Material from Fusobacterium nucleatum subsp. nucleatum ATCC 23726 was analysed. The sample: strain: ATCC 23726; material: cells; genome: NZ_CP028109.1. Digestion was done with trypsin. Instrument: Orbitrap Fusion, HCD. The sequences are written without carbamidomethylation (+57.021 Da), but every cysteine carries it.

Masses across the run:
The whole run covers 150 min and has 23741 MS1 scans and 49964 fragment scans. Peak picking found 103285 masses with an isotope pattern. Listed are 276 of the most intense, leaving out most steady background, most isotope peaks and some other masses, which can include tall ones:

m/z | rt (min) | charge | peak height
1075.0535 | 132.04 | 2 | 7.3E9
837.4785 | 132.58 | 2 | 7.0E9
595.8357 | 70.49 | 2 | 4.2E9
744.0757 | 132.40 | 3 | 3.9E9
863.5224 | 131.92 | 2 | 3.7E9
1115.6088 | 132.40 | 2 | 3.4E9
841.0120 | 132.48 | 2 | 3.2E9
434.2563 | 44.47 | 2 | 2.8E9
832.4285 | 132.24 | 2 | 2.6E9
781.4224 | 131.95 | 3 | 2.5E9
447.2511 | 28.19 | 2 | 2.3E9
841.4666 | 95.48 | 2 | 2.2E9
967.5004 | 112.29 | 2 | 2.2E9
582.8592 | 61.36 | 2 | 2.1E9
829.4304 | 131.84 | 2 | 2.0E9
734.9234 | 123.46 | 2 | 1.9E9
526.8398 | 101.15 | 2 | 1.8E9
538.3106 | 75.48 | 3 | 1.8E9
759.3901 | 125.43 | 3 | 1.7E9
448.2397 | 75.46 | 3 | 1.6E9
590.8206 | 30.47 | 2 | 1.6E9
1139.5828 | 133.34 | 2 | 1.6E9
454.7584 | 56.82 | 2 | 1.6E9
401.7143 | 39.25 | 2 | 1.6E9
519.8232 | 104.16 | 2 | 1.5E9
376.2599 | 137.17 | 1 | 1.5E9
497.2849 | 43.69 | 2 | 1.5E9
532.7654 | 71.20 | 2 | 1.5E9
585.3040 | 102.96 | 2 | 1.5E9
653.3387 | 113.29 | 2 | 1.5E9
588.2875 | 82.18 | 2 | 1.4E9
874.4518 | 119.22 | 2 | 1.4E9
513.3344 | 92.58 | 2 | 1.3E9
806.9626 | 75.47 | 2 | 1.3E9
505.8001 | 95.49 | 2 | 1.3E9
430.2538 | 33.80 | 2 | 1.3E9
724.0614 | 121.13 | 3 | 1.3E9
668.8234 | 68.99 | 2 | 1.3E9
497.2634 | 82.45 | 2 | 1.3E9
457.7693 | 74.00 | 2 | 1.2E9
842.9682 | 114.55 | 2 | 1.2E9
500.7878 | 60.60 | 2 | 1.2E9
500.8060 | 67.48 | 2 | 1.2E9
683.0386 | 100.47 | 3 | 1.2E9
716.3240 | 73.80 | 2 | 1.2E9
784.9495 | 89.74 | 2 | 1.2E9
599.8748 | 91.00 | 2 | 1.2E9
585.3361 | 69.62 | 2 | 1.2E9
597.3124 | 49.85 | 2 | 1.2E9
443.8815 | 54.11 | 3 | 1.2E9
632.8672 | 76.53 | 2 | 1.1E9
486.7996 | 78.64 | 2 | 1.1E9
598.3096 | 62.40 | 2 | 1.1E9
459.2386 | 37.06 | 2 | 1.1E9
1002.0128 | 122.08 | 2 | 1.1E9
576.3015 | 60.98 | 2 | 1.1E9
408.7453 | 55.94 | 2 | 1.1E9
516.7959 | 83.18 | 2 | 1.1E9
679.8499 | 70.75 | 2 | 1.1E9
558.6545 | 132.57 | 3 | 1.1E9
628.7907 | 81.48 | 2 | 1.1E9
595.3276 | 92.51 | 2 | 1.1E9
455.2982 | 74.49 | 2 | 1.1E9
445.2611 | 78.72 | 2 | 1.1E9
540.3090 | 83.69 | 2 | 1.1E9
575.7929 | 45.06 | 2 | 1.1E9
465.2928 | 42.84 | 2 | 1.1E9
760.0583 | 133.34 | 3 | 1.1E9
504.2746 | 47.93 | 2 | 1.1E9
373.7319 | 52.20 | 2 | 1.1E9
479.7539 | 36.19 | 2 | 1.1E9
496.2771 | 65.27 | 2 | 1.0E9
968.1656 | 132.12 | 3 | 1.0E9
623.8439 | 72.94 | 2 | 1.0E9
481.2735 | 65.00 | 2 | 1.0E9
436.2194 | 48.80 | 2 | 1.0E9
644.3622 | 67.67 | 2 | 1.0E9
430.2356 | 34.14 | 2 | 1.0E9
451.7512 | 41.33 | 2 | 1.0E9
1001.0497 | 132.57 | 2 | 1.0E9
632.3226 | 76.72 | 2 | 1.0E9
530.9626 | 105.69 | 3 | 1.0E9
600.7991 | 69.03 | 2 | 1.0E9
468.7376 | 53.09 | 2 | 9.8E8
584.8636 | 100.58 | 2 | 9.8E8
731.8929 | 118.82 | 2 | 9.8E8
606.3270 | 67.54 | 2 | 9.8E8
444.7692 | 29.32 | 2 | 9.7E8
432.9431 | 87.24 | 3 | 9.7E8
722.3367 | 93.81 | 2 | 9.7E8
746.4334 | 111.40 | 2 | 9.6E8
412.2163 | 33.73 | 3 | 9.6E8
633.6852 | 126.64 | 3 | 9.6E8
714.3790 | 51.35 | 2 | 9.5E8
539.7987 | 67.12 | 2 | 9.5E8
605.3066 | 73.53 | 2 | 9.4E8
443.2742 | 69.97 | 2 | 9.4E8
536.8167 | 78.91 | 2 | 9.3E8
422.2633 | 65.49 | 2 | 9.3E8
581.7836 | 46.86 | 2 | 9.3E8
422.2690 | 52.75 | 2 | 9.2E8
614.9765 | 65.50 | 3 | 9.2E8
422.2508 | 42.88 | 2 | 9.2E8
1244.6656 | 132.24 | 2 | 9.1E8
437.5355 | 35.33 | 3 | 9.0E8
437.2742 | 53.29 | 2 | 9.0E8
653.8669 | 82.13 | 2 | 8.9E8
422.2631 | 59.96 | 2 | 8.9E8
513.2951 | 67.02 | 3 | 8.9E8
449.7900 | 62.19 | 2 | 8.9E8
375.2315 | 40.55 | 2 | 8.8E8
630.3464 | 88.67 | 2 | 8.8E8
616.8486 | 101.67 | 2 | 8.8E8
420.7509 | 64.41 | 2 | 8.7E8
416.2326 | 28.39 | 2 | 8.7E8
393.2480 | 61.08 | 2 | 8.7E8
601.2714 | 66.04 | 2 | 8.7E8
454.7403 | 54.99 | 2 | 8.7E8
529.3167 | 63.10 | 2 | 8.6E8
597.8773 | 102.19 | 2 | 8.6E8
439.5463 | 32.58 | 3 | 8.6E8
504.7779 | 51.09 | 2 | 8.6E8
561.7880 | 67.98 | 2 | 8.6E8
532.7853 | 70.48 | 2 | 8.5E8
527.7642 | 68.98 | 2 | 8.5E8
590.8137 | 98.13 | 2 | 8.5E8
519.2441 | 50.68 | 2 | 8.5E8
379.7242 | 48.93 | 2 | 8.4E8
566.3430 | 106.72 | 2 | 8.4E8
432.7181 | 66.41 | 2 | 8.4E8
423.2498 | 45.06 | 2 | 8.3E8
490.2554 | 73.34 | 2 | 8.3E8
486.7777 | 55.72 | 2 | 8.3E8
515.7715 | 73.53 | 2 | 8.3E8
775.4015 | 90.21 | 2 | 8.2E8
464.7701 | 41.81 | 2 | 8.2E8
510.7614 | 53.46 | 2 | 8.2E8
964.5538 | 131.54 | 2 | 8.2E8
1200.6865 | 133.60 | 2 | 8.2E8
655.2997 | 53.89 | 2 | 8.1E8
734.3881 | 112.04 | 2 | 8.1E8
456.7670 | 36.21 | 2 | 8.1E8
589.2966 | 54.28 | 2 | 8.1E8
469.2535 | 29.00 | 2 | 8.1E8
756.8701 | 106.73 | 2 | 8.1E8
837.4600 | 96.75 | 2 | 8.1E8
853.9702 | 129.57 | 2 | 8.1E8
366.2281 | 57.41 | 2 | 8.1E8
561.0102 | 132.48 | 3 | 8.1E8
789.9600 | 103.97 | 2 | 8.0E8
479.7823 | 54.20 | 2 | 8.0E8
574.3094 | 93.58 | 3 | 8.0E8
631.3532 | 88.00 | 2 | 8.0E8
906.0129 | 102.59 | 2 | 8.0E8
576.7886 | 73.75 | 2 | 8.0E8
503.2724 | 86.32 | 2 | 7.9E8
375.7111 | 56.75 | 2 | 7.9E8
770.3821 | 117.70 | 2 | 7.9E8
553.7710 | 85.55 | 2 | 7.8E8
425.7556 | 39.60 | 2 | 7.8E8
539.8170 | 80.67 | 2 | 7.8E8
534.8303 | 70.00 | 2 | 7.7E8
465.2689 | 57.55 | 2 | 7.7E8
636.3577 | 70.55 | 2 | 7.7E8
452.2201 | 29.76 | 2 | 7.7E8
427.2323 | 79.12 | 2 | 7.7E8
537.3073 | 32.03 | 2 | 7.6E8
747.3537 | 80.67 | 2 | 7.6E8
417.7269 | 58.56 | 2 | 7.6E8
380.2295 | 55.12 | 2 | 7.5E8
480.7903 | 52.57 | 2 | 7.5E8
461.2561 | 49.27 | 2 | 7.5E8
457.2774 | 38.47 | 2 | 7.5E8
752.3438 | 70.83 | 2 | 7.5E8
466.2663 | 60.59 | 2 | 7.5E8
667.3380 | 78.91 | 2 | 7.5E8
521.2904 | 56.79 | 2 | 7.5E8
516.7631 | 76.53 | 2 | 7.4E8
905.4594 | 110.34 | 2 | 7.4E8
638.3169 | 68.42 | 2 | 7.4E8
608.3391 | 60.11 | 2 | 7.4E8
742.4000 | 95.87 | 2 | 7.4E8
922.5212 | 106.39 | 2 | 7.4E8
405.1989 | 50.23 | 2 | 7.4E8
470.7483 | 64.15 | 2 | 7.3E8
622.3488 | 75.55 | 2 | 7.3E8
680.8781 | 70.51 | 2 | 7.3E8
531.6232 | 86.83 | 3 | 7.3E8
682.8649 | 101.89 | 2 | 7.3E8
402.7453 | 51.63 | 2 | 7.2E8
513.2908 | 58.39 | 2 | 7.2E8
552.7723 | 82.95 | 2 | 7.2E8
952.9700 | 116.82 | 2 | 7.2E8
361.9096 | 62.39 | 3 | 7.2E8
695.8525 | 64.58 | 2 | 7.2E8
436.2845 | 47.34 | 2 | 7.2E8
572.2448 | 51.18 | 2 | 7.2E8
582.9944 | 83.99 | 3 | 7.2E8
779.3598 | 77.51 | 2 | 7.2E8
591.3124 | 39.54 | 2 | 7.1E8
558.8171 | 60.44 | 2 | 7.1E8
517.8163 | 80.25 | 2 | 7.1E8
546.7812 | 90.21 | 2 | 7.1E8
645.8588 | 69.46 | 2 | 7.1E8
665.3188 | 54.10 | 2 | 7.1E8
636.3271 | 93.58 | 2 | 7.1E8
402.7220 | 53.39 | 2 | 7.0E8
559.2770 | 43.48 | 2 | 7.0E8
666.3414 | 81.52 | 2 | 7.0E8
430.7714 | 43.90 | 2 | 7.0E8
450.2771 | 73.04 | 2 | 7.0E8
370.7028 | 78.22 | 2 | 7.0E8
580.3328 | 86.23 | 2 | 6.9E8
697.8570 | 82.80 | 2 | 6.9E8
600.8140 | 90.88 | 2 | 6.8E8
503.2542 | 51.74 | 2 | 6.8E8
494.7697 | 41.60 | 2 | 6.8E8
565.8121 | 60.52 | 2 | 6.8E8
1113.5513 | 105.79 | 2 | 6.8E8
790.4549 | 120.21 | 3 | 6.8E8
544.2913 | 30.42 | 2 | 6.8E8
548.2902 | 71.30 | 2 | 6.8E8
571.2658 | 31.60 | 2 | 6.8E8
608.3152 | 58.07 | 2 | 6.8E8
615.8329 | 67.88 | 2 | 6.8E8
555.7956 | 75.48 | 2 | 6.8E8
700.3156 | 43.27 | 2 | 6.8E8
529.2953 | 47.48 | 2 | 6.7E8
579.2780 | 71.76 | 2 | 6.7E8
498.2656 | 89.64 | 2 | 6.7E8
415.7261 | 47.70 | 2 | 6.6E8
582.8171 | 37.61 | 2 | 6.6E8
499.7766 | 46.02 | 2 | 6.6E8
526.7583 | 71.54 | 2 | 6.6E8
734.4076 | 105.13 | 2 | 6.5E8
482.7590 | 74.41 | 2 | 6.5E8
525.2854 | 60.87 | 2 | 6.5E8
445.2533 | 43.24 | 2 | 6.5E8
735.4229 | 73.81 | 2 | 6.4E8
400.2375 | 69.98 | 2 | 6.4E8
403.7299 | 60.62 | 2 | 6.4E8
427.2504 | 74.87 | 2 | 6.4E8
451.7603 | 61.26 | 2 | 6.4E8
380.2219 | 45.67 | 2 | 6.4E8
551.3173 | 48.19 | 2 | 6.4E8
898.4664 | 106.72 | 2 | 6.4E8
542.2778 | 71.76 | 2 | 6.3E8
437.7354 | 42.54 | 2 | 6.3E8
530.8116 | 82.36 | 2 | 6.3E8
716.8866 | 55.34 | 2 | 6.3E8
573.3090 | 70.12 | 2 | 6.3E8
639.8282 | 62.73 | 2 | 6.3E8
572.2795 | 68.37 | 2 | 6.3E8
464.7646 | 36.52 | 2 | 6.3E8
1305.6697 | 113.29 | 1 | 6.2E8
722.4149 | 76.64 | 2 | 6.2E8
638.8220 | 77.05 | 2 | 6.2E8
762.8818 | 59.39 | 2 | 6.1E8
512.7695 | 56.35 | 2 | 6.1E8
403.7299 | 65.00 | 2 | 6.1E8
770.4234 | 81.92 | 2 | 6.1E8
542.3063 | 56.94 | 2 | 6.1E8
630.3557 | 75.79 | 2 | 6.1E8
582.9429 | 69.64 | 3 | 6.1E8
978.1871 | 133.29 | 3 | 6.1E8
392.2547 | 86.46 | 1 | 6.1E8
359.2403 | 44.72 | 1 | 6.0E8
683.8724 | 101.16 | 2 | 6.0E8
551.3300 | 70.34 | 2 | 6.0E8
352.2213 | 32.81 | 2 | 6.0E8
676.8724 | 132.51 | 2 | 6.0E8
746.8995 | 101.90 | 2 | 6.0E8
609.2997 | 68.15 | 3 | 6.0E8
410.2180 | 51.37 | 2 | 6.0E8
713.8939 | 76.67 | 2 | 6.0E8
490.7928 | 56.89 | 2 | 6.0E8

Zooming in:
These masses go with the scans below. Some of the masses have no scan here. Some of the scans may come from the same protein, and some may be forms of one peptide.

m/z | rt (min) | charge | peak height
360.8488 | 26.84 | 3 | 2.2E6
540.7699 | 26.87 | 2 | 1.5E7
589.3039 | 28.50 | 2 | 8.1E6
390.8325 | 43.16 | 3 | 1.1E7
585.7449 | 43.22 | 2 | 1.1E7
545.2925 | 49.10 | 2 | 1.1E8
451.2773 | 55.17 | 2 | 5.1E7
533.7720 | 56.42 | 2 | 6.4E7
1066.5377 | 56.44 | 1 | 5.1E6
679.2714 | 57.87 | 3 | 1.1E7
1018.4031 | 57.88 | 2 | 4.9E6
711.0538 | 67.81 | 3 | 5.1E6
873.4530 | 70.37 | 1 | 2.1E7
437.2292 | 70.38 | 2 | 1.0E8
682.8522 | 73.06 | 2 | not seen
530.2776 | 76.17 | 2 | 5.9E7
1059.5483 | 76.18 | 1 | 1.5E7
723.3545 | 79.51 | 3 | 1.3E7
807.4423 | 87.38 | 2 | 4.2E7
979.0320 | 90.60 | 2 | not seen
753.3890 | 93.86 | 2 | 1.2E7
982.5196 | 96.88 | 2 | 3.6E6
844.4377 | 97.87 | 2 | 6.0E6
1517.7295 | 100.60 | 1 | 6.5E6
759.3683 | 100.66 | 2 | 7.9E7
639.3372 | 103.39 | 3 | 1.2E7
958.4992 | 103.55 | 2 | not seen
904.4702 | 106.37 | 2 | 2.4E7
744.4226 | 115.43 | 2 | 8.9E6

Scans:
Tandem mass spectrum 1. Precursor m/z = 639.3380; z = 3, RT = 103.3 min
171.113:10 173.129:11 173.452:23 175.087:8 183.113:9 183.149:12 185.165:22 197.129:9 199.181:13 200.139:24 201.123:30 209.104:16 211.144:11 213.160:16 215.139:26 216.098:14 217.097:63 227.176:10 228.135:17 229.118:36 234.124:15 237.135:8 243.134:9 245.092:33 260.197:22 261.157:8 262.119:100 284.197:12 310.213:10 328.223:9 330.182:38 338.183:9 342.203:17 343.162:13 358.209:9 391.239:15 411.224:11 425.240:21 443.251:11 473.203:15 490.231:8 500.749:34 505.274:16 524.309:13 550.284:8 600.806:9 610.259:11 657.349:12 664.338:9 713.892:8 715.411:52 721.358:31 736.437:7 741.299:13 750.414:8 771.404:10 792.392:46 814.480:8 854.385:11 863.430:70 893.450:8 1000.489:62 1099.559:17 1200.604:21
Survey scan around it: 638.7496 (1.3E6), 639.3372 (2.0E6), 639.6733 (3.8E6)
Peak annotations: 173.129 internal-TV-28, 183.113 internal-TV-18, 197.129 internal-LT-18, 199.181 internal-IL-28, 200.139 internal-NI-28, 201.123 internal-TV, 209.104 internal-HA, 215.139 internal-LT, 227.176 internal-IL, 228.135 internal-NI, 229.118 internal-ID, 234.124 a2, 237.135 internal-VH, 245.092 b2-17, 260.197 y2, 262.119 b2, 310.213 internal-ILT-18, 328.223 internal-ILT, 338.183 internal-TVH, 342.203 internal-IDI, 343.162 internal-NID, 391.239 y3, 443.251 internal-DILT, 473.203 b4-17, 490.231 b4, 500.749 y10^2+, 550.284 y11^2+, 600.806 y12^2+, 657.349 y13^2+, 664.338 y6, 713.892 y14^2+, 721.358 y7, 771.404 y15^2+, 792.392 y8, 863.430 y9, 1000.489 y10, 1099.559 y11, 1200.604 y12
Assignment: FNIDILTVHAAGGSEMLK
Reliability: 99%
Next best: none found
From: Orotidine 5'-phosphate decarboxylase (pyrF, D5RC83)

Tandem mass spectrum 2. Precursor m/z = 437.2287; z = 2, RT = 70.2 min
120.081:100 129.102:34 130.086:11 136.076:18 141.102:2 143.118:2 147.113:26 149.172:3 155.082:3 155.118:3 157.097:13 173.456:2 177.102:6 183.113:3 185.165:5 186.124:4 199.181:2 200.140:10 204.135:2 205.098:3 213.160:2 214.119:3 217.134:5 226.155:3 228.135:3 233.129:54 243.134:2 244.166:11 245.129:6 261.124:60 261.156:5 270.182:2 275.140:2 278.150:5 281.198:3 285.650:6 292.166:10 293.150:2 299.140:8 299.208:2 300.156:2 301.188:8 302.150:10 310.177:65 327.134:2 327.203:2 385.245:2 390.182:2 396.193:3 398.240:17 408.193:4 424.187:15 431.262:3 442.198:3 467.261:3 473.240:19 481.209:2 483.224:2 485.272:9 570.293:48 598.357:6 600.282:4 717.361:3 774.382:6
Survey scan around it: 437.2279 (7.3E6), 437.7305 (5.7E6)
Peak annotations: 120.081 immonium F, 129.102 a2, 130.086 y1-17, 136.076 immonium Y, 147.113 y1, 157.097 b2, 177.102 internal-GF-28, 205.098 internal-GF, 217.134 internal-FP-28, 233.129 internal-PY-28, 245.129 internal-FP, 261.124 internal-PY, 285.650 y4^2+, 292.166 y2-18, 293.150 y2-17, 299.140 internal-YY-28, 302.150 internal-GFP, 310.177 y2, 327.134 internal-YY, 408.193 internal-FPY, 424.187 internal-PYY, 473.240 y3, 570.293 y4, 717.361 y5, 774.382 y6
Assignment: VGFPYYK
Reliability: 99%
Next best: none found
From: Serine/threonine protein kinase (HMPREF0397_2114, D5RFX9)

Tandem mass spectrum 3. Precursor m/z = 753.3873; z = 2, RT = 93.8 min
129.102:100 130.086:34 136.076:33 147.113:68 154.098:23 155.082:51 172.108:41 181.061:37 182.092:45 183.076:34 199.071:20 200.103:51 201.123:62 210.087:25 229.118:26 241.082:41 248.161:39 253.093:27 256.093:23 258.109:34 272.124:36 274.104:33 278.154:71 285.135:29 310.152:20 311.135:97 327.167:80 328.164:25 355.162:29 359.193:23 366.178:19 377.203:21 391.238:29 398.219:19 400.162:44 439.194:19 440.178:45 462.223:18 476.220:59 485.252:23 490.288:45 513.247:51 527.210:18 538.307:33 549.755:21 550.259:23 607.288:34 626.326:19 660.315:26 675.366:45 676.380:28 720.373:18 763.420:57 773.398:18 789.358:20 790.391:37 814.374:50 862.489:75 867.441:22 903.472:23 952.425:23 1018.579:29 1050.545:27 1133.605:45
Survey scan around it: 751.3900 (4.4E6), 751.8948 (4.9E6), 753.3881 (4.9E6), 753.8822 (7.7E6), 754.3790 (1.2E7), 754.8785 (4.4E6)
Peak annotations: 129.102 y1-18, 130.086 y1-17, 147.113 y1, 199.071 b2-18, 248.161 y2, 256.093 b3-18, 272.124 internal-GVD, 274.104 b3, 355.162 b4-18, 359.193 y3-18, 377.203 y3, 490.288 y4, 527.210 b6-18, 763.420 y7, 862.489 y8, 1018.579 y10, 1133.605 y11
Assignment: ESGVDGVVSSVLETK
Reliability: 99%
Next best: none found
From: Orotidine 5'-phosphate decarboxylase (pyrF, D5RC83)
Probably co-isolated: QAQEFIDHFIMK [z=2] - 200.103 b2, 278.154 y2, 328.164 b3, 391.238 y3, 538.307 y4, 675.366 y5, 790.391 y6, 903.472 y7, 1050.545 y8

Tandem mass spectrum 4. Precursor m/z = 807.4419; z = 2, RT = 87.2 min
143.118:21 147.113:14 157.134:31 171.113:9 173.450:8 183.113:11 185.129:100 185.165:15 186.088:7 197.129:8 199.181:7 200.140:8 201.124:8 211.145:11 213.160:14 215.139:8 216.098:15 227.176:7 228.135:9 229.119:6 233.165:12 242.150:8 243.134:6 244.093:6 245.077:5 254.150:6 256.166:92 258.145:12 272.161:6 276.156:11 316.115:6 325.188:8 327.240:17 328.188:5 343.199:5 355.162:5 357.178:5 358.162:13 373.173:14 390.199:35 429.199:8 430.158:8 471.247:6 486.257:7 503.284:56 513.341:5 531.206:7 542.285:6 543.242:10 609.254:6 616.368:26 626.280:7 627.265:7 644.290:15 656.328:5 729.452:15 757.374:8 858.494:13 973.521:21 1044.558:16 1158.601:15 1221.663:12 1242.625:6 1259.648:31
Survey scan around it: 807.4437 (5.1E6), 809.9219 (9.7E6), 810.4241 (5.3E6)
Peak annotations: 143.118 internal-AV-28, 147.113 y1, 157.134 a2, 171.113 internal-AV, 183.113 internal-VT-18, 185.129 b2, 186.088 internal-NA, 199.181 internal-LI-28, 200.140 internal-LN-28, 201.124 internal-VT, 215.139 internal-EL-28, 216.098 internal-TN, 227.176 internal-LI, 228.135 internal-LN, 242.150 internal-AAV, 243.134 internal-EL, 244.093 internal-NE, 245.077 internal-DE, 254.150 internal-AVT-18, 256.166 b3, 258.145 y2-18, 272.161 internal-AVT, 276.156 y2, 316.115 internal-ADE, 343.199 internal-AAVT, 357.178 internal-LNE, 358.162 internal-DEL, 373.173 y3-17, 390.199 y3, 429.199 internal-ADEL, 430.158 internal-NADE, 471.247 internal-DELI, 486.257 y4-17, 503.284 y4, 616.368 y5, 729.452 y6, 858.494 y7, 973.521 y8, 1044.558 y9, 1158.601 y10, 1242.625 y11-17, 1259.648 y11
Assignment: IAAVTNADELILNEK
Reliability: 99%
Next best: none found
From: Serine/threonine protein kinase (HMPREF0397_2114, D5RFX9)

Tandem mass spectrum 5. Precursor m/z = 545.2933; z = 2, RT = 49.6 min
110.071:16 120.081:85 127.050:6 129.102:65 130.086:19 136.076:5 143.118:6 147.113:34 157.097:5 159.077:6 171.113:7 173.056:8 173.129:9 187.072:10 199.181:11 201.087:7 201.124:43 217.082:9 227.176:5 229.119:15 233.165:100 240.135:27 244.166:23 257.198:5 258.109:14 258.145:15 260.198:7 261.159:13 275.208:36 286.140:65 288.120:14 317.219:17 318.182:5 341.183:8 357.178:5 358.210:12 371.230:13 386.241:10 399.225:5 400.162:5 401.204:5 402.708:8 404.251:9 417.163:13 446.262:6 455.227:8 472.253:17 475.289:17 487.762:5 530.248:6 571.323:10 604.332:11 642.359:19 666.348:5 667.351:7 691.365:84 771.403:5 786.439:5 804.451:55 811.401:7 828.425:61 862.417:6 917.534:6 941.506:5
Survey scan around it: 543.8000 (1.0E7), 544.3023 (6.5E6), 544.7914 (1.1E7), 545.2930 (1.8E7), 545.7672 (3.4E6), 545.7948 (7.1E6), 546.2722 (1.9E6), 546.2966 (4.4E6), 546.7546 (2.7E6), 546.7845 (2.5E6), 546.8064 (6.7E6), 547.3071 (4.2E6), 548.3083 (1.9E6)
Peak annotations: 129.102 y1-18, 130.086 y1-17, 147.113 y1, 173.056 b2, 257.198 y2-18, 258.145 a3, 275.208 y2, 286.140 b3, 288.120 internal-SEA, 371.230 a4, 386.241 y3-18, 399.225 b4, 401.204 internal-LSEA, 404.251 y3, 417.163 internal-SEAE, 475.289 y4, 604.332 y5, 691.365 y6, 786.439 y7-18, 804.451 y7, 917.534 y8
Assignment: GDILSEAEKK
Reliability: 99%
Next best: none found
From: Serine/threonine protein kinase (HMPREF0397_2114, D5RFX9)
Probably co-isolated: FIGEAVNNPK [z=2] - 244.166 y2, 261.159 b2, 318.182 b3, 358.210 y3, 472.253 y4, 571.323 y5, 642.359 y6, 771.403 y7, 828.425 y8, 941.506 y9

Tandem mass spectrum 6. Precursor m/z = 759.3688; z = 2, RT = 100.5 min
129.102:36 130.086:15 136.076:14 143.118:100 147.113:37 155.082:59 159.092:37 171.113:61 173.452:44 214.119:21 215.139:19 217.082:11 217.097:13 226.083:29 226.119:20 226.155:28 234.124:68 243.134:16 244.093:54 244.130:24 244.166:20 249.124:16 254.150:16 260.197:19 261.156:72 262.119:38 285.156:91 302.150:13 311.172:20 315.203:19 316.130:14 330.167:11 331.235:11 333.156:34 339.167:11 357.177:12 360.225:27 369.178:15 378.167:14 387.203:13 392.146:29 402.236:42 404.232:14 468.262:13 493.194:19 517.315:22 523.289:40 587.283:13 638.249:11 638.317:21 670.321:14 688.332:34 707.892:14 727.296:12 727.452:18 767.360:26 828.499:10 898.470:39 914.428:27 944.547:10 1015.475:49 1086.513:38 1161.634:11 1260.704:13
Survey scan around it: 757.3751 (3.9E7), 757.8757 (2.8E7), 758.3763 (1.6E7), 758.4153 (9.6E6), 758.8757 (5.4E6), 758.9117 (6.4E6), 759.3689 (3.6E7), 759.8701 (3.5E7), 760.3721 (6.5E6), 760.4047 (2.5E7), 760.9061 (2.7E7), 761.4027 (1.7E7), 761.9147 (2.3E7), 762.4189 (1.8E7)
Peak annotations: 129.102 y1-18, 130.086 y1-17, 136.076 immonium Y, 143.118 a2, 147.113 y1, 171.113 b2, 244.130 y2-17, 261.156 y2, 285.156 b3, 333.156 internal-NFA, 360.225 y3, 378.167 internal-TFE, 392.146 internal-FED, 493.194 internal-TFED, 523.289 y4, 587.283 b6-17, 638.317 y5, 767.360 y6, 914.428 y7, 1015.475 y8, 1086.513 y9
Assignment: AVNFATFEDYVNK
Reliability: 99%
Next best: none found
From: Serine/threonine protein kinase (HMPREF0397_2114, D5RFX9)

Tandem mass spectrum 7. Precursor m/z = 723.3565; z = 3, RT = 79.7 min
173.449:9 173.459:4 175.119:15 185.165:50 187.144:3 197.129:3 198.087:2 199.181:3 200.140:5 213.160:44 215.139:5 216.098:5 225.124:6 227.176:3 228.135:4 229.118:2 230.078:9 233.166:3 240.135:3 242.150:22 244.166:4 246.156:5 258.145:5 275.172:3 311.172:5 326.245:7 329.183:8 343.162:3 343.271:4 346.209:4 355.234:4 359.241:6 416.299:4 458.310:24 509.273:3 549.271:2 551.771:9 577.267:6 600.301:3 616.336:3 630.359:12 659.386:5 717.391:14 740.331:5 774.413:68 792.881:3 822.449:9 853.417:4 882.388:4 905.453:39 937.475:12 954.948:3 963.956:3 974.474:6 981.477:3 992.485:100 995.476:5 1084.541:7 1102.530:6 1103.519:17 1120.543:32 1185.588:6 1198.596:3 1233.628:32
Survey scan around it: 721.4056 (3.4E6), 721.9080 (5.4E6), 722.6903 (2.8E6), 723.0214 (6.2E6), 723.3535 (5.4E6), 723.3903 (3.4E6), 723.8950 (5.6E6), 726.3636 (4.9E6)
Peak annotations: nothing assigned
Assignment: unidentified
A peptide near this m/z would explain some peaks: VILQSMGSGDVLAR [z=2] - 175.119 y1, 213.160 b2, 246.156 y2, 326.245 b3, 359.241 y3, 458.310 y4, 630.359 y6, 717.391 y7, 774.413 y8, 905.453 y9, 992.485 y10, 1120.543 y11, 1233.628 y12

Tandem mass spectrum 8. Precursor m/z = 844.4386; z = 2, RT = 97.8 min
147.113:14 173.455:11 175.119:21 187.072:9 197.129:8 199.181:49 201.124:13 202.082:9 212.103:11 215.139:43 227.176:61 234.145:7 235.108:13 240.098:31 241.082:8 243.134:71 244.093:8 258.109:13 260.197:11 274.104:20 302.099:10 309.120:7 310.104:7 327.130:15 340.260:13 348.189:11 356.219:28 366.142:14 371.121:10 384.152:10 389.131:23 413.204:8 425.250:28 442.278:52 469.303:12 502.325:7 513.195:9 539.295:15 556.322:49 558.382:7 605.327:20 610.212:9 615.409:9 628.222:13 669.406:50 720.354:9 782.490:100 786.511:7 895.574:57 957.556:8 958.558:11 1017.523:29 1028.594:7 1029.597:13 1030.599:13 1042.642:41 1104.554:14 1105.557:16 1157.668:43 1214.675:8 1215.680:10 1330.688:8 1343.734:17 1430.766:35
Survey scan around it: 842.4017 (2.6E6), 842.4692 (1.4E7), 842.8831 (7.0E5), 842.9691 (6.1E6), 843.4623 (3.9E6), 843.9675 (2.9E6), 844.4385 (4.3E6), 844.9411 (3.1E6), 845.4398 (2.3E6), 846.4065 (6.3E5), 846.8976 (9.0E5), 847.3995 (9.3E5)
Peak annotations: 175.119 y1, 187.072 internal-GE, 199.181 internal-II-28, 212.103 internal-NP, 227.176 internal-II, 240.098 b2-18, 241.082 b2-17, 258.109 b2, 274.104 internal-SGE, 302.099 internal-GED, 327.130 b3-18, 340.260 internal-III, 384.152 b4-18, 389.131 internal-SGED, 425.250 y4-17, 442.278 y4, 513.195 b5-18, 539.295 y5-17, 556.322 y5, 628.222 b6-18, 669.406 y6, 782.490 y7, 895.574 y8, 1042.642 y9, 1157.668 y10, 1343.734 y12, 1430.766 y13
Assignment: EQSGEDFIIINPGIR
Reliability: 99%
Next best: none found
From: Orotidine 5'-phosphate decarboxylase (pyrF, D5RC83)

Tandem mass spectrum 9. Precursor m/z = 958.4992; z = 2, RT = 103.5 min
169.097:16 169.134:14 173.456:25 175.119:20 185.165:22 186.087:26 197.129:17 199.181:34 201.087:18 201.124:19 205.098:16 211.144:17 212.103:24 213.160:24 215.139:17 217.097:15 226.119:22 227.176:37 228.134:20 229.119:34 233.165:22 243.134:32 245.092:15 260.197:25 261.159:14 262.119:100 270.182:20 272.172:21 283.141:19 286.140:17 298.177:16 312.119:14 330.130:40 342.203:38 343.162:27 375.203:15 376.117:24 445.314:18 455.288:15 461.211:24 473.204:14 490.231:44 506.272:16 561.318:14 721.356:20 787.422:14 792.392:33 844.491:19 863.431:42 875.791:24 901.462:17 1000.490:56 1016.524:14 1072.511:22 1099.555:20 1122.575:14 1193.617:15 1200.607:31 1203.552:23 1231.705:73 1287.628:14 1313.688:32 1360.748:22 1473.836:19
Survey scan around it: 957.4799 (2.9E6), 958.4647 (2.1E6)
Same neutral mass as scan 1, at another charge and at about the same time. Recurring here: that scan's b4, y2, y7, y8, y9, y10, y11 and y12.
Peak annotations: 186.087 internal-AGG, 245.092 b2-17, 260.197 y2, 262.119 b2, 342.203 internal-IDI, 343.162 internal-NID, 375.203 b3, 455.288 internal-IDIL, 461.211 internal-SEML, 473.204 b4-17, 490.231 b4, 721.356 y7, 792.392 y8, 863.431 y9, 1000.490 y10, 1099.555 y11, 1200.607 y12, 1313.688 y13
Assignment: FNIDILTVHAAGGSEMLK
Reliability: 99%
Next best: none found
From: Orotidine 5'-phosphate decarboxylase (pyrF, D5RC83)

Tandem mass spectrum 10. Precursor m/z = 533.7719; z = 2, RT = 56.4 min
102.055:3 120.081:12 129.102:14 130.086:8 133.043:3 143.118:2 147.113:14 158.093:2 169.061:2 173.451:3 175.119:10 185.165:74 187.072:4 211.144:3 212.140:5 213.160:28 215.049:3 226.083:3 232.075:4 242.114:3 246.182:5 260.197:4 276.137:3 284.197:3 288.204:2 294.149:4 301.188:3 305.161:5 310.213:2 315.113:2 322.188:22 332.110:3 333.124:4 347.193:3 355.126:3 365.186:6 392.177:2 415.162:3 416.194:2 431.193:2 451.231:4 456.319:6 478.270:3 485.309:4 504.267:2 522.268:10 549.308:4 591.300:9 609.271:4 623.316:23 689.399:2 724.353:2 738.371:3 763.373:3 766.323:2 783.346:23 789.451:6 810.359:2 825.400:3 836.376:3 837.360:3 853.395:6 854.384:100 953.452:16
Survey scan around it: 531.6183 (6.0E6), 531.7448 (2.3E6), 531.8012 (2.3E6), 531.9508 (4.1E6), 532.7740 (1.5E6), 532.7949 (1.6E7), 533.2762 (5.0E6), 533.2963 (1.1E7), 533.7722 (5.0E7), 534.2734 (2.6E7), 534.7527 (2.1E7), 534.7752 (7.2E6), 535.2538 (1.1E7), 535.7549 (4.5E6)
Peak annotations: 102.055 immonium E, 120.081 immonium F, 133.043 immonium C(cam), 158.093 y1-17, 175.119 y1, 185.165 a2, 213.160 b2, 232.075 internal-AC, 284.197 b3, 305.161 y2-17, 315.113 internal-ACT-18, 322.188 y2, 333.124 internal-ACT, 392.177 y6^2+, 451.231 y3, 522.268 y4, 623.316 y5, 766.323 y6-17, 783.346 y6, 836.376 y7-18, 837.360 y7-17, 854.384 y7, 953.452 y8
Assignment: IVACTAEFR
Reliability: 99%
Next best: none found
From: FMN-binding domain protein (HMPREF0397_0846, D5RCB1)
Probably co-isolated: ENSFSDELK [z=2] - 147.113 y1, 260.197 y2, 504.267 y4, 591.300 y5, 738.371 y6, 825.400 y7

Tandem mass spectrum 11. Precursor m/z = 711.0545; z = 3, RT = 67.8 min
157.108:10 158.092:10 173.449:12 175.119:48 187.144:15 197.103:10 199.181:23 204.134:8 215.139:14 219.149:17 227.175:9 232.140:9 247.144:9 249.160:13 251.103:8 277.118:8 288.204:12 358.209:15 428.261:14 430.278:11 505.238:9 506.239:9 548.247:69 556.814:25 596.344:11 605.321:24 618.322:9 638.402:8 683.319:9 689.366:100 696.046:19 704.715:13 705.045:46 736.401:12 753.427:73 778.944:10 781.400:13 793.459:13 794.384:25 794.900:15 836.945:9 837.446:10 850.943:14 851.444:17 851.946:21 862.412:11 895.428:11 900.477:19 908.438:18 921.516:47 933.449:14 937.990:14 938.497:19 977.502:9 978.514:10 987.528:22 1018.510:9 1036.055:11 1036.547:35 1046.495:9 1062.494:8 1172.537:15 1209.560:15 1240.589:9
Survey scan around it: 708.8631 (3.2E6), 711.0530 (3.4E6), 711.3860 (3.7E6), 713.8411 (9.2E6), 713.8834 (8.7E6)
Peak annotations: 157.108 y1-18, 158.092 y1-17, 175.119 y1, 232.140 y2, 251.103 internal-SY, 428.261 b4, 430.278 y4, 605.321 b11^2+, 638.402 b6, 689.366 y13^2+, 704.715 parent-18^3+, 705.045 parent-17^3+, 736.401 b7-17, 753.427 b7, 793.459 y7, 794.900 y15-17^2+, 850.943 b16^2+, 851.444 b16^2+ isotope, 851.946 y16^2+, 900.477 b17^2+, 921.516 y9, 937.990 y18^2+, 938.497 b9, 978.514 b19^2+, 987.528 y19^2+, 1036.547 y10
Assignment: RVATPIDANRDGASYIVVGR selected as M+1
Reliability: 99%
Next best: none found
From: Orotidine 5'-phosphate decarboxylase (pyrF, D5RC83)

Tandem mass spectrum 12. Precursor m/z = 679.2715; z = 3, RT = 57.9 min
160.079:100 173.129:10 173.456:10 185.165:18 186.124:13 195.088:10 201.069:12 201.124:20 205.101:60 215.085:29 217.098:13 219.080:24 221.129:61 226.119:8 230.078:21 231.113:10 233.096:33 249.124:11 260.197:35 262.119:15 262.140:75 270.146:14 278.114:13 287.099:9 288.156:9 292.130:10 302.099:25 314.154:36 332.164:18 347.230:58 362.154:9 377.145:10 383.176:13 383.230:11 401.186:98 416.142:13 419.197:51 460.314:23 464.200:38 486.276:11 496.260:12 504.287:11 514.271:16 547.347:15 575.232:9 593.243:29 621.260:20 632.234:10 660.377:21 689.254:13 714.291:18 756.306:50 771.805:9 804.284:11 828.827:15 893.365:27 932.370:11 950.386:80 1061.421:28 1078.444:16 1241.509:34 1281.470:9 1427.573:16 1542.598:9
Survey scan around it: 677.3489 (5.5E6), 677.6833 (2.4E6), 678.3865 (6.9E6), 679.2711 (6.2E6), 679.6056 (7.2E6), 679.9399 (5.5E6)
Peak annotations: 195.088 internal-GH, 205.101 a2, 215.085 b2-18, 221.129 internal-TF-28, 230.078 internal-ND, 231.113 internal-TF-18, 233.096 b2, 249.124 internal-TF, 262.119 internal-FN, 262.140 y2, 287.099 internal-NDG, 292.130 internal-YQ, 302.099 internal-DGE, 362.154 b3-18, 377.145 internal-FND, 416.142 internal-NDGE, 464.200 y4, 575.232 y5-18, 593.243 y5, 621.260 y10^2+, 714.291 y12^2+, 756.306 y6, 771.805 y13^2+, 828.827 y14^2+, 893.365 y7, 932.370 y8-18, 950.386 y8, 1061.421 y9-17, 1078.444 y9, 1241.509 y10, 1427.573 y12, 1542.598 y13
Assignment: MTFNDGEYQGHYESDDK
Reliability: 99%
Next best: none found
From: FMN-binding domain protein (HMPREF0397_0846, D5RCB1)

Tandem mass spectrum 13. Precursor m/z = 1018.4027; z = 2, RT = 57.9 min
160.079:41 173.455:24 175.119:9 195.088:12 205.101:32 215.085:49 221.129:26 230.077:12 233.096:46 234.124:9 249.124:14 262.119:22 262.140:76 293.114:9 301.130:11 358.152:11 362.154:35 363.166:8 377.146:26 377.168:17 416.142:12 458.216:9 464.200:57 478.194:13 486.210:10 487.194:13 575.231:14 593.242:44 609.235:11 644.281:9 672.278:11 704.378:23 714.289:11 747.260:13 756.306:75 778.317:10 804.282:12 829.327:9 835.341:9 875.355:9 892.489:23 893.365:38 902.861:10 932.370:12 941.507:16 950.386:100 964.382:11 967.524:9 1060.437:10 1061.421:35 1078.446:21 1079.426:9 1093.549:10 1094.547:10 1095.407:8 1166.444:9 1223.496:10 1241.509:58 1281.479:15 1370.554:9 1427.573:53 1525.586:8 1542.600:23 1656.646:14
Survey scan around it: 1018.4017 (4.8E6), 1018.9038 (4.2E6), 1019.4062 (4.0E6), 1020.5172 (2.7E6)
The same neutral mass as scan 12, in a different charge state and at about the same time. Recurring here: that scan's y6, y7, y8, y9, y10, y12, y12^2+ and y13.
Peak annotations: 195.088 internal-GH, 205.101 a2, 215.085 b2-18, 221.129 internal-TF-28, 230.077 internal-ND, 233.096 b2, 234.124 internal-FN-28, 249.124 internal-TF, 262.119 internal-FN, 262.140 y2, 293.114 internal-EY, 301.130 internal-HY, 358.152 internal-GHY, 362.154 b3-18, 363.166 internal-TFN, 377.146 internal-FND, 377.168 y3, 416.142 internal-NDGE, 464.200 y4, 478.194 internal-TFND, 486.210 internal-YQGH, 487.194 internal-GHYE, 575.231 y5-18, 593.242 y5, 609.235 b5, 714.289 y12^2+, 756.306 y6, 875.355 y7-18, 893.365 y7, 932.370 y8-18, 950.386 y8, 1060.437 y9-18, 1061.421 y9-17, 1078.446 y9, 1223.496 y10-18, 1241.509 y10, 1370.554 y11, 1427.573 y12, 1525.586 y13-17, 1542.600 y13, 1656.646 y14
Assignment: MTFNDGEYQGHYESDDK
Reliability: 99%
Next best: none found
From: FMN-binding domain protein (HMPREF0397_0846, D5RCB1)

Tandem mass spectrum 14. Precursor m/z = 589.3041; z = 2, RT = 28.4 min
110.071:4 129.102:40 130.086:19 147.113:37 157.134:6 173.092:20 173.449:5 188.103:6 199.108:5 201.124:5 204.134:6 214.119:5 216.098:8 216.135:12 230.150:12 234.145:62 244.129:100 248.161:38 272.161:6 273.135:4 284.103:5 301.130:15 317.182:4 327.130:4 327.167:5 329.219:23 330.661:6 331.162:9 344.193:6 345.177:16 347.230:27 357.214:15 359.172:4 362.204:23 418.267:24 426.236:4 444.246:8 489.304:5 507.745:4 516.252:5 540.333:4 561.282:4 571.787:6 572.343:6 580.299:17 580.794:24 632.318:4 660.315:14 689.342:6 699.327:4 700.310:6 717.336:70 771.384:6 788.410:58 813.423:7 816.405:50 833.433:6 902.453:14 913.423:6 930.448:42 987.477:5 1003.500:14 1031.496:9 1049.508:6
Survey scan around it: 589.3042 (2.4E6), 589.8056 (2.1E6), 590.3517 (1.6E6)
Peak annotations: 129.102 y1-18, 130.086 y1-17, 147.113 y1, 188.103 internal-NT-28, 214.119 internal-VN, 216.098 internal-NT, 230.150 y2-18, 248.161 y2, 330.661 b6^2+, 344.193 y3-18, 345.177 y3-17, 359.172 b7^2+, 362.204 y3, 444.246 y4-17, 516.252 b10^2+, 580.299 parent-18^2+, 580.794 parent-17^2+, 632.318 a6, 660.315 b6, 689.342 a7, 699.327 b7-18, 700.310 b7-17, 717.336 b7, 788.410 a8, 816.405 b8, 902.453 a9, 913.423 b9-17, 930.448 b9, 1003.500 a10, 1031.496 b10
Assignment: RAMTEAGVNTK
Reliability: 99%
Next best: none found
From: Orotidine 5'-phosphate decarboxylase (pyrF, D5RC83)

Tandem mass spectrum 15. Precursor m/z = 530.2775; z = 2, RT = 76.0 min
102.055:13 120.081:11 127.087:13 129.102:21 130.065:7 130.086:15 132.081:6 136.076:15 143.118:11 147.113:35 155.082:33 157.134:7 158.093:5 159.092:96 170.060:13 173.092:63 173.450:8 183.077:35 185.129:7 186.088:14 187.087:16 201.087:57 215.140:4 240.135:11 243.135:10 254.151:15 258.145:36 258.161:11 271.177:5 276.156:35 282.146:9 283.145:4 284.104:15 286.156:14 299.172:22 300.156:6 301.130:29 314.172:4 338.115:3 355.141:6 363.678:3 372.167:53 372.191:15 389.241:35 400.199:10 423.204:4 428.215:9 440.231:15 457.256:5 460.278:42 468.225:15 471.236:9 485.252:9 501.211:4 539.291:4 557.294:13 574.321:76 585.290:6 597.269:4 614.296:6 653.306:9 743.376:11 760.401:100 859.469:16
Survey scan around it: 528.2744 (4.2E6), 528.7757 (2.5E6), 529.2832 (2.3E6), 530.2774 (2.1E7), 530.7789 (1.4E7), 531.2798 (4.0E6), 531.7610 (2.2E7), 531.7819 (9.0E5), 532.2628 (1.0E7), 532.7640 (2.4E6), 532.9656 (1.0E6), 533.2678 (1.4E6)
Peak annotations: 102.055 a1, 129.102 y1-18, 130.086 y1-17, 147.113 y1, 157.134 internal-AL-28, 158.093 internal-NA-28, 159.092 immonium W, 173.092 a2, 183.077 b2-18, 185.129 internal-AL, 186.088 internal-NA, 201.087 b2, 215.140 internal-LE-28, 243.135 internal-LE, 258.145 y2-18, 258.161 internal-VW-28, 276.156 y2, 282.146 b3-18, 286.156 internal-VW, 299.172 internal-NAL, 300.156 b3, 301.130 internal-WN, 314.172 internal-ALE, 372.167 internal-WNA, 372.191 y6-17^2+, 389.241 y3, 400.199 internal-VWN, 428.215 internal-NALE, 460.278 y4, 468.225 b4-18, 471.236 internal-AVWN, 485.252 internal-WNAL, 557.294 y5-17, 574.321 y5, 653.306 b6-18, 743.376 y6-17, 760.401 y6, 859.469 y7
Assignment: EAVWNALEK
Reliability: 99%
Next best: none found
From: FMN-binding domain protein (HMPREF0397_0846, D5RCB1)

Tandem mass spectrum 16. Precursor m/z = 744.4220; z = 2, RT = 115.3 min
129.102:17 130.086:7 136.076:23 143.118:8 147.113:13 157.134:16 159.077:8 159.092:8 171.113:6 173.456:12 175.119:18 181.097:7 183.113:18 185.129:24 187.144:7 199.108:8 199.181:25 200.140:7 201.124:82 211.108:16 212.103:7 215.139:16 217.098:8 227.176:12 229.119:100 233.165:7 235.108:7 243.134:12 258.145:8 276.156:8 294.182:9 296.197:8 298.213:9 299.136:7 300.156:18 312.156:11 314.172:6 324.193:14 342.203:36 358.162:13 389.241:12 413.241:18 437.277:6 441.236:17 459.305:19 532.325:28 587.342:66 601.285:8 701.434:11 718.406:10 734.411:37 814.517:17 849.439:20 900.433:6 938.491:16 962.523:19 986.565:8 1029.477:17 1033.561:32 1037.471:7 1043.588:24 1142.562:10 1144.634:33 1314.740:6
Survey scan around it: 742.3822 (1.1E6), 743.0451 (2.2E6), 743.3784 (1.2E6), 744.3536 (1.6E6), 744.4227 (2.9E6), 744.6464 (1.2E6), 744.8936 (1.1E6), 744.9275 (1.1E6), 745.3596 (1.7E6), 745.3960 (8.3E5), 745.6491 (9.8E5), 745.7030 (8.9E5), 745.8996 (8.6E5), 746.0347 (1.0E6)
Peak annotations: 129.102 y1-18, 130.086 y1-17, 147.113 y1, 157.134 internal-IA-28, 171.113 internal-PT-28, 181.097 internal-PT-18, 185.129 internal-IA, 187.144 internal-TL-28, 199.108 internal-PT, 199.181 internal-II-28, 201.124 a2, 211.108 b2-18, 215.139 internal-TL, 227.176 internal-II, 229.119 b2, 258.145 y2-18, 276.156 y2, 298.213 internal-IIA, 300.156 internal-ALD, 324.193 b3-18, 342.203 b3, 389.241 y3, 413.241 internal-IALD, 437.277 b4-18, 441.236 internal-PTLE, 587.342 y5, 734.411 y6, 849.439 y7, 962.523 y8, 1033.561 y9
Assignment: EVIIALDFPTLEK
Reliability: 99%
Next best: none found
From: Orotidine 5'-phosphate decarboxylase (pyrF, D5RC83)
Probably co-isolated: LEDLAKDDEIIFSATGITGGDLLEGVKR [z=4] - 175.119 y1, 243.134 b2, 358.162 b3, 459.305 y4, 701.434 y6, 814.517 y7, 900.433 b8, 986.565 y9, 1029.477 b9, 1043.588 y10, 1142.562 b10, 1144.634 y11, 1314.740 y13

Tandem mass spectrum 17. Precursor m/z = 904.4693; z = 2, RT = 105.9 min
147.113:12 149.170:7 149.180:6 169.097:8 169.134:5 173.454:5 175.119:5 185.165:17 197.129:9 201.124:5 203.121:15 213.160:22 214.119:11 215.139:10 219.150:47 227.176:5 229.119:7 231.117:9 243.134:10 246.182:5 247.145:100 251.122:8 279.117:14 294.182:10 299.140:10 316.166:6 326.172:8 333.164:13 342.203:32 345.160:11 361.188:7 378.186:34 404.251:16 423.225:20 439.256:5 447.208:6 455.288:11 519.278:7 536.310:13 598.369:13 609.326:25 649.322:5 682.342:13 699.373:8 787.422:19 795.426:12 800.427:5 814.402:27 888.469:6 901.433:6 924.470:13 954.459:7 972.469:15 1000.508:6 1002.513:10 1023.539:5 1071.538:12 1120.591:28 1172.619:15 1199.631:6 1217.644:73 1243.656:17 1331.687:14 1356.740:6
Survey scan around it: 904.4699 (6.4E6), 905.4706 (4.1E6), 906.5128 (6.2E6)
Peak annotations: 147.113 y1, 169.134 internal-PV-28, 197.129 internal-PV, 201.124 internal-VE-28, 203.121 internal-MV-28, 214.119 internal-VN, 215.139 internal-EL-28, 219.150 a2, 229.119 internal-VE, 231.117 internal-MV, 243.134 internal-EL, 246.182 y2, 247.145 b2, 251.122 internal-FM-28, 279.117 internal-FM, 294.182 internal-PPV, 326.172 internal-PVE, 342.203 internal-VEL, 345.160 internal-MVN, 378.186 b3, 404.251 y4, 423.225 internal-PPVE, 439.256 internal-PVEL, 519.278 y5, 536.310 internal-PPVEL, 609.326 y11^2+, 682.342 y6, 699.373 internal-PPVELY, 795.426 y7, 924.470 y8, 1023.539 y9, 1120.591 y10, 1199.631 y11-18, 1217.644 y11, 1331.687 y12
Assignment: VFMVNPPVELYDSAVK
Reliability: 99%
Next best: none found
From: Serine/threonine protein kinase (HMPREF0397_2114, D5RFX9)

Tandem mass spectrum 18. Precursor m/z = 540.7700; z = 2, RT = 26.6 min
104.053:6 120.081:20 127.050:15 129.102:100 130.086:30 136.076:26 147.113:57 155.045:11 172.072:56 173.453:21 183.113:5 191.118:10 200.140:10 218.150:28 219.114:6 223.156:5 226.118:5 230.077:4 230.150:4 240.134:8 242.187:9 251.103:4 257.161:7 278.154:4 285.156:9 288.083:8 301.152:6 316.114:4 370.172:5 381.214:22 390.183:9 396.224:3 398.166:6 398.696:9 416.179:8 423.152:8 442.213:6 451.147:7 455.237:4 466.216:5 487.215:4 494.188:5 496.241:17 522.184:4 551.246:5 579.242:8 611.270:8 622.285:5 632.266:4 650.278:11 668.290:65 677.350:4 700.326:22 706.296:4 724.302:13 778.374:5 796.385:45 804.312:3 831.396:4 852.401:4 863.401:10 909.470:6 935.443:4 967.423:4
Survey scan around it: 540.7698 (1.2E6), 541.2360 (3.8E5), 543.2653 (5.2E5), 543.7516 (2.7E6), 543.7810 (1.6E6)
Peak annotations: 129.102 y1-18, 130.086 y1-17, 136.076 immonium Y, 147.113 y1, 155.045 b2-17, 172.072 b2, 200.140 y2-18, 218.150 y2, 242.187 internal-IK, 257.161 a3, 285.156 b3, 288.083 internal-GDD, 301.152 internal-KGD, 381.214 y3, 390.183 y7-17^2+, 396.224 b4-17, 398.696 y7^2+, 416.179 internal-KGDD, 451.147 internal-GDDY, 455.237 y8^2+, 496.241 y4, 611.270 y5, 650.278 y6-18, 668.290 y6, 700.326 b7, 778.374 y7-18, 796.385 y7, 909.470 y8
Assignment: GNIKGDDYAK
Reliability: 99%
Next best: none found
From: FMN-binding domain protein (HMPREF0397_0846, D5RCB1)

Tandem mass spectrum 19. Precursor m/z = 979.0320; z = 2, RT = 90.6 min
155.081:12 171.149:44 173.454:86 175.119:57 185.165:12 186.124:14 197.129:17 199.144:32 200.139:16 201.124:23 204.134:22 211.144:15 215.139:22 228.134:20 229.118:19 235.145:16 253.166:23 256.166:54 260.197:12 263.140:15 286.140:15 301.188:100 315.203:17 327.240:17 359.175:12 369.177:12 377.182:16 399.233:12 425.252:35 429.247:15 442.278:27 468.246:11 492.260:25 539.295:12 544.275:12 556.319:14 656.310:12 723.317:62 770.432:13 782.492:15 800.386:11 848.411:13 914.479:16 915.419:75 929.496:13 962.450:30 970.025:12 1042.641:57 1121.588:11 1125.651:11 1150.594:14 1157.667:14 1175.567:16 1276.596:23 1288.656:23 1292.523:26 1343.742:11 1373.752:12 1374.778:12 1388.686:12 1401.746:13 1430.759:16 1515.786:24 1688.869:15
Against scan 8, this peptide measures about 269.19 Da heavier. Recurring here: that scan's y1, y4, y5, y7, y9, y10, y12 and y13.
Peak annotations: 175.119 y1, 253.166 b2-17, 399.233 b3, 425.252 y4-17, 442.278 y4, 539.295 y5-17, 556.319 y5, 782.492 y7, 800.386 b7, 915.419 b8, 970.025 parent-18^2+, 1042.641 y9, 1157.667 y10, 1175.567 b10, 1288.656 b11, 1343.742 y12, 1373.752 a12, 1401.746 b12, 1430.759 y13, 1515.786 b13
Assignment: IREQSGEDFIIINPGIR
Reliability: 99%
Next best: none found
From: Orotidine 5'-phosphate decarboxylase (pyrF, D5RC83)

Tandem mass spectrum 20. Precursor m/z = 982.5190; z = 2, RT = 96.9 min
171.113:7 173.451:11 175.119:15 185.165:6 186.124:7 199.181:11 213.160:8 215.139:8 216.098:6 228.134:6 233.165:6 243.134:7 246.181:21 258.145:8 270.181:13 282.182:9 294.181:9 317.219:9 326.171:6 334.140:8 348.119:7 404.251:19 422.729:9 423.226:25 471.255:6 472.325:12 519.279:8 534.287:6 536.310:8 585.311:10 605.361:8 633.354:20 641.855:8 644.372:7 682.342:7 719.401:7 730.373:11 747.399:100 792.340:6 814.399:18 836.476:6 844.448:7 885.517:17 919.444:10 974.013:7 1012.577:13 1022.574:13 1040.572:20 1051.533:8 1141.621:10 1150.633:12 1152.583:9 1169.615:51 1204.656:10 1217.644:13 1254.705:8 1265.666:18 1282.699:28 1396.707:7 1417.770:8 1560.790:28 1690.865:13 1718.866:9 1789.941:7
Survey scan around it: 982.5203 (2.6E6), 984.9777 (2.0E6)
Against scan 17, the neutral mass is about 156.10 Da heavier. Shared peaks include scan 17's y2, y4, y5, y6 and y11. Shifted by that mass: scan 17's b3 to 534.287 (b4 here).
Peak annotations: 171.113 internal-AV, 215.139 internal-EL-28, 243.134 internal-EL, 246.181 y2, 258.145 internal-SAV, 294.181 internal-PPV, 317.219 y3, 326.171 internal-PVE, 404.251 y4, 423.226 internal-PPVE, 471.255 b8^2+, 519.279 y5, 534.287 b4, 536.310 internal-PPVEL, 585.311 b10^2+, 605.361 a5, 633.354 b5, 641.855 b11^2+, 682.342 y6, 719.401 a6, 730.373 b6-17, 747.399 b6, 844.448 b7, 974.013 parent-17^2+, 1012.577 a9, 1040.572 b9, 1141.621 a10, 1152.583 b10-17, 1169.615 b10, 1217.644 y11, 1254.705 a11, 1265.666 b11-17, 1282.699 b11, 1560.790 b13, 1690.865 y15-18, 1718.866 b15
Assignment: RVFMVNPPVELYDSAVK
Reliability: 99%
Next best: none found
From: Serine/threonine protein kinase (HMPREF0397_2114, D5RFX9)

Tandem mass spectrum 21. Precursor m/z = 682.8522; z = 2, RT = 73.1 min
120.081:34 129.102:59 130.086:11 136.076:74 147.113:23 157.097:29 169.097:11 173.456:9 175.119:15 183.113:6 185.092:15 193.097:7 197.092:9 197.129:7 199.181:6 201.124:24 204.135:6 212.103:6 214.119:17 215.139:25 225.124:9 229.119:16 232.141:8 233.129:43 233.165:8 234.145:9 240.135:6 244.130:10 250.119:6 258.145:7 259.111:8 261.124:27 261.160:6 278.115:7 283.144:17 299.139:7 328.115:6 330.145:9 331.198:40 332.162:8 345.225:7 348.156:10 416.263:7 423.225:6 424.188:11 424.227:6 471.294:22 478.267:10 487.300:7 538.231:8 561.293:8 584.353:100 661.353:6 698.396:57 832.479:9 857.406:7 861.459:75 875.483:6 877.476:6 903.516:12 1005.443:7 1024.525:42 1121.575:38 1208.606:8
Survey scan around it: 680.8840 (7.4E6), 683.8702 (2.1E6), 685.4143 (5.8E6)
Peak annotations: 129.102 y1-18, 130.086 y1-17, 147.113 y1, 204.135 y2, 661.353 y6, 875.483 y8
Assignment: DSADVTITIQDGK selected as M+2
Reliability: 35%
Next best: none found
From: FMN-binding domain protein (HMPREF0397_0846, D5RCB1), if the peptide is right

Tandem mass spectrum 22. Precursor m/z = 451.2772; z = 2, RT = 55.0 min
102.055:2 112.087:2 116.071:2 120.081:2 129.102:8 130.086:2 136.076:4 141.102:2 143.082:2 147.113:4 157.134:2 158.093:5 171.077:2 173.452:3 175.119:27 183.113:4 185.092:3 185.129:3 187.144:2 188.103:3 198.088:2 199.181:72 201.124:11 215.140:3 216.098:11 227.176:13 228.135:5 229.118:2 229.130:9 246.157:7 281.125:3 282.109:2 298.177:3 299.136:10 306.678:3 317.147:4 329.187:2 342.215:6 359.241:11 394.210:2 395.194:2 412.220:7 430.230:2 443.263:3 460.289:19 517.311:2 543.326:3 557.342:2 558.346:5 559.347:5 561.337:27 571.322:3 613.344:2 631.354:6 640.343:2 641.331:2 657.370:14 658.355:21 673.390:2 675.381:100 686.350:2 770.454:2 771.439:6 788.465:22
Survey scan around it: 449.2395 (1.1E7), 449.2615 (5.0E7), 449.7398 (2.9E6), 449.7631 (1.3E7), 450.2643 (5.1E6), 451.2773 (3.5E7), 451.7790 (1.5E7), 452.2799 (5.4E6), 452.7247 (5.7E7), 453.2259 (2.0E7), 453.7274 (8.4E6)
Peak annotations: 112.087 immonium R-17, 157.134 internal-LA-28, 158.093 y1-17, 175.119 y1, 185.129 internal-LA, 187.144 internal-TL-28, 188.103 internal-NT-28, 198.088 internal-NT-18, 199.181 a2, 215.140 internal-TL, 216.098 internal-NT, 227.176 b2, 228.135 internal-LN, 229.130 y2-17, 246.157 y2, 299.136 internal-NTT-18, 317.147 internal-NTT, 329.187 y6-18^2+, 342.215 y3-17, 359.241 y3, 430.230 internal-LNTT, 443.263 y4-17, 460.289 y4, 543.326 y5-18, 561.337 y5, 657.370 y6-18, 658.355 y6-17, 675.381 y6, 770.454 y7-18, 771.439 y7-17, 788.465 y7
Assignment: LLNTTLAR
Reliability: 99%
Next best: none found
From: Serine/threonine protein kinase (HMPREF0397_2114, D5RFX9)

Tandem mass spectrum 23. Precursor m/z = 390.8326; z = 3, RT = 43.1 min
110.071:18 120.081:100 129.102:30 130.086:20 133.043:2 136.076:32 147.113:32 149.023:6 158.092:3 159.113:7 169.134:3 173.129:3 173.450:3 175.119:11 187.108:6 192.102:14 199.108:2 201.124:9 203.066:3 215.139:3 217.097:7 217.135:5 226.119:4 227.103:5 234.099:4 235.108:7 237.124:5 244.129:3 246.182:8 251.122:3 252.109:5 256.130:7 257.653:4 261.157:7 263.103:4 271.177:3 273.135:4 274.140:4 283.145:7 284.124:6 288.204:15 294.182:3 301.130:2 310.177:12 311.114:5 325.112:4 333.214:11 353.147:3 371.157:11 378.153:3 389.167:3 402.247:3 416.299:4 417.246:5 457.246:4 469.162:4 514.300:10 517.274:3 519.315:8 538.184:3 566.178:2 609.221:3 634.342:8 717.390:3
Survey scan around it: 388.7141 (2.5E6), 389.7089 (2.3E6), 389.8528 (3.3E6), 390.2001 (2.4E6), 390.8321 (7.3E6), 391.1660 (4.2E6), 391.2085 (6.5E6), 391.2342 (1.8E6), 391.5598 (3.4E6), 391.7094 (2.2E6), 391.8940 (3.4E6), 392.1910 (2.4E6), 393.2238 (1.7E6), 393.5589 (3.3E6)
Peak annotations: 110.071 immonium H, 120.081 immonium F, 129.102 y1-18, 130.086 y1-17, 133.043 immonium C(cam), 136.076 immonium Y, 147.113 y1, 234.099 b3-18, 252.109 b3, 310.177 y2, 457.246 y3, 469.162 b5, 566.178 b6-17
Assignment: GGHCGNMFYK
Reliability: 99%
Next best: none found
From: Serine/threonine protein kinase (HMPREF0397_2114, D5RFX9)

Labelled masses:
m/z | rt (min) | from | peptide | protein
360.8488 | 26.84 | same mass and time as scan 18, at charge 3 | GNIKGDDYAK | FMN-binding domain protein (D5RCB1)
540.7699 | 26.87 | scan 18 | GNIKGDDYAK | FMN-binding domain protein (D5RCB1)
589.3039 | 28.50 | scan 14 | RAMTEAGVNTK | pyrF
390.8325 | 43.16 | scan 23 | GGHCGNMFYK | Serine/threonine protein kinase (D5RFX9)
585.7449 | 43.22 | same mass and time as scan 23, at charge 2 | GGHCGNMFYK | Serine/threonine protein kinase (D5RFX9)
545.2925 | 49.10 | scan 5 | GDILSEAEKK | Serine/threonine protein kinase (D5RFX9)
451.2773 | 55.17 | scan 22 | LLNTTLAR | Serine/threonine protein kinase (D5RFX9)
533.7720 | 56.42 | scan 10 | IVACTAEFR | FMN-binding domain protein (D5RCB1)
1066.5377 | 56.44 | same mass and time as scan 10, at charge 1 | IVACTAEFR | FMN-binding domain protein (D5RCB1)
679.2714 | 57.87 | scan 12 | MTFNDGEYQGHYESDDK | FMN-binding domain protein (D5RCB1)
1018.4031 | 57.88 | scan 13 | MTFNDGEYQGHYESDDK | FMN-binding domain protein (D5RCB1)
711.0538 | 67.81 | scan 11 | RVATPIDANRDGASYIVVGR selected as M+1 | pyrF
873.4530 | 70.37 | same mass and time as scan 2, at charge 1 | VGFPYYK | Serine/threonine protein kinase (D5RFX9)
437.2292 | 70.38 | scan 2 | VGFPYYK | Serine/threonine protein kinase (D5RFX9)
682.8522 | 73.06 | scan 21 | DSADVTITIQDGK selected as M+2 (only a guess) | FMN-binding domain protein (D5RCB1), if the peptide is right
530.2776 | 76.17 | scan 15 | EAVWNALEK | FMN-binding domain protein (D5RCB1)
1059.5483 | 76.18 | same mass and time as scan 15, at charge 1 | EAVWNALEK | FMN-binding domain protein (D5RCB1)
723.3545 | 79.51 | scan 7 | unknown | -
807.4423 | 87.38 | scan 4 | IAAVTNADELILNEK | Serine/threonine protein kinase (D5RFX9)
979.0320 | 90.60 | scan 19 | IREQSGEDFIIINPGIR | pyrF
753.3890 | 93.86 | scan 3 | ESGVDGVVSSVLETK | pyrF
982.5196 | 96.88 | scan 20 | RVFMVNPPVELYDSAVK | Serine/threonine protein kinase (D5RFX9)
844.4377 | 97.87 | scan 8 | EQSGEDFIIINPGIR | pyrF
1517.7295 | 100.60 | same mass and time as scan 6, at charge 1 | AVNFATFEDYVNK | Serine/threonine protein kinase (D5RFX9)
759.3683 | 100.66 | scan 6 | AVNFATFEDYVNK | Serine/threonine protein kinase (D5RFX9)
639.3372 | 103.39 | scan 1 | FNIDILTVHAAGGSEMLK | pyrF
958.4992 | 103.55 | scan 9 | FNIDILTVHAAGGSEMLK | pyrF
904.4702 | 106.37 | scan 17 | VFMVNPPVELYDSAVK | Serine/threonine protein kinase (D5RFX9)
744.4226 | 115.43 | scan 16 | EVIIALDFPTLEK | pyrF

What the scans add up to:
- Scans 1, 3, 8, 9, 11, 14, 16 and 19: 7 peptides of Orotidine 5'-phosphate decarboxylase (pyrF, D5RC83). These scans cover residues 4-16, 79-96, 100-110, 148-162, 164-180 and 191-210 of its 237 residues.
- Scans 2, 4, 5, 6, 17, 20, 22 and 23: 8 peptides of Serine/threonine protein kinase (HMPREF0397_2114, D5RFX9). These scans cover residues 197-213, 232-239, 262-271, 317-336, 366-380 and 399-408 of its 427 residues.
- Scans 10, 12, 13, 15 and 18: 4 peptides of FMN-binding domain protein (HMPREF0397_0846, D5RCB1). These scans cover residues 27-43, 60-68, 72-81 and 129-137 of its 140 residues. Scan 21 may belong here too.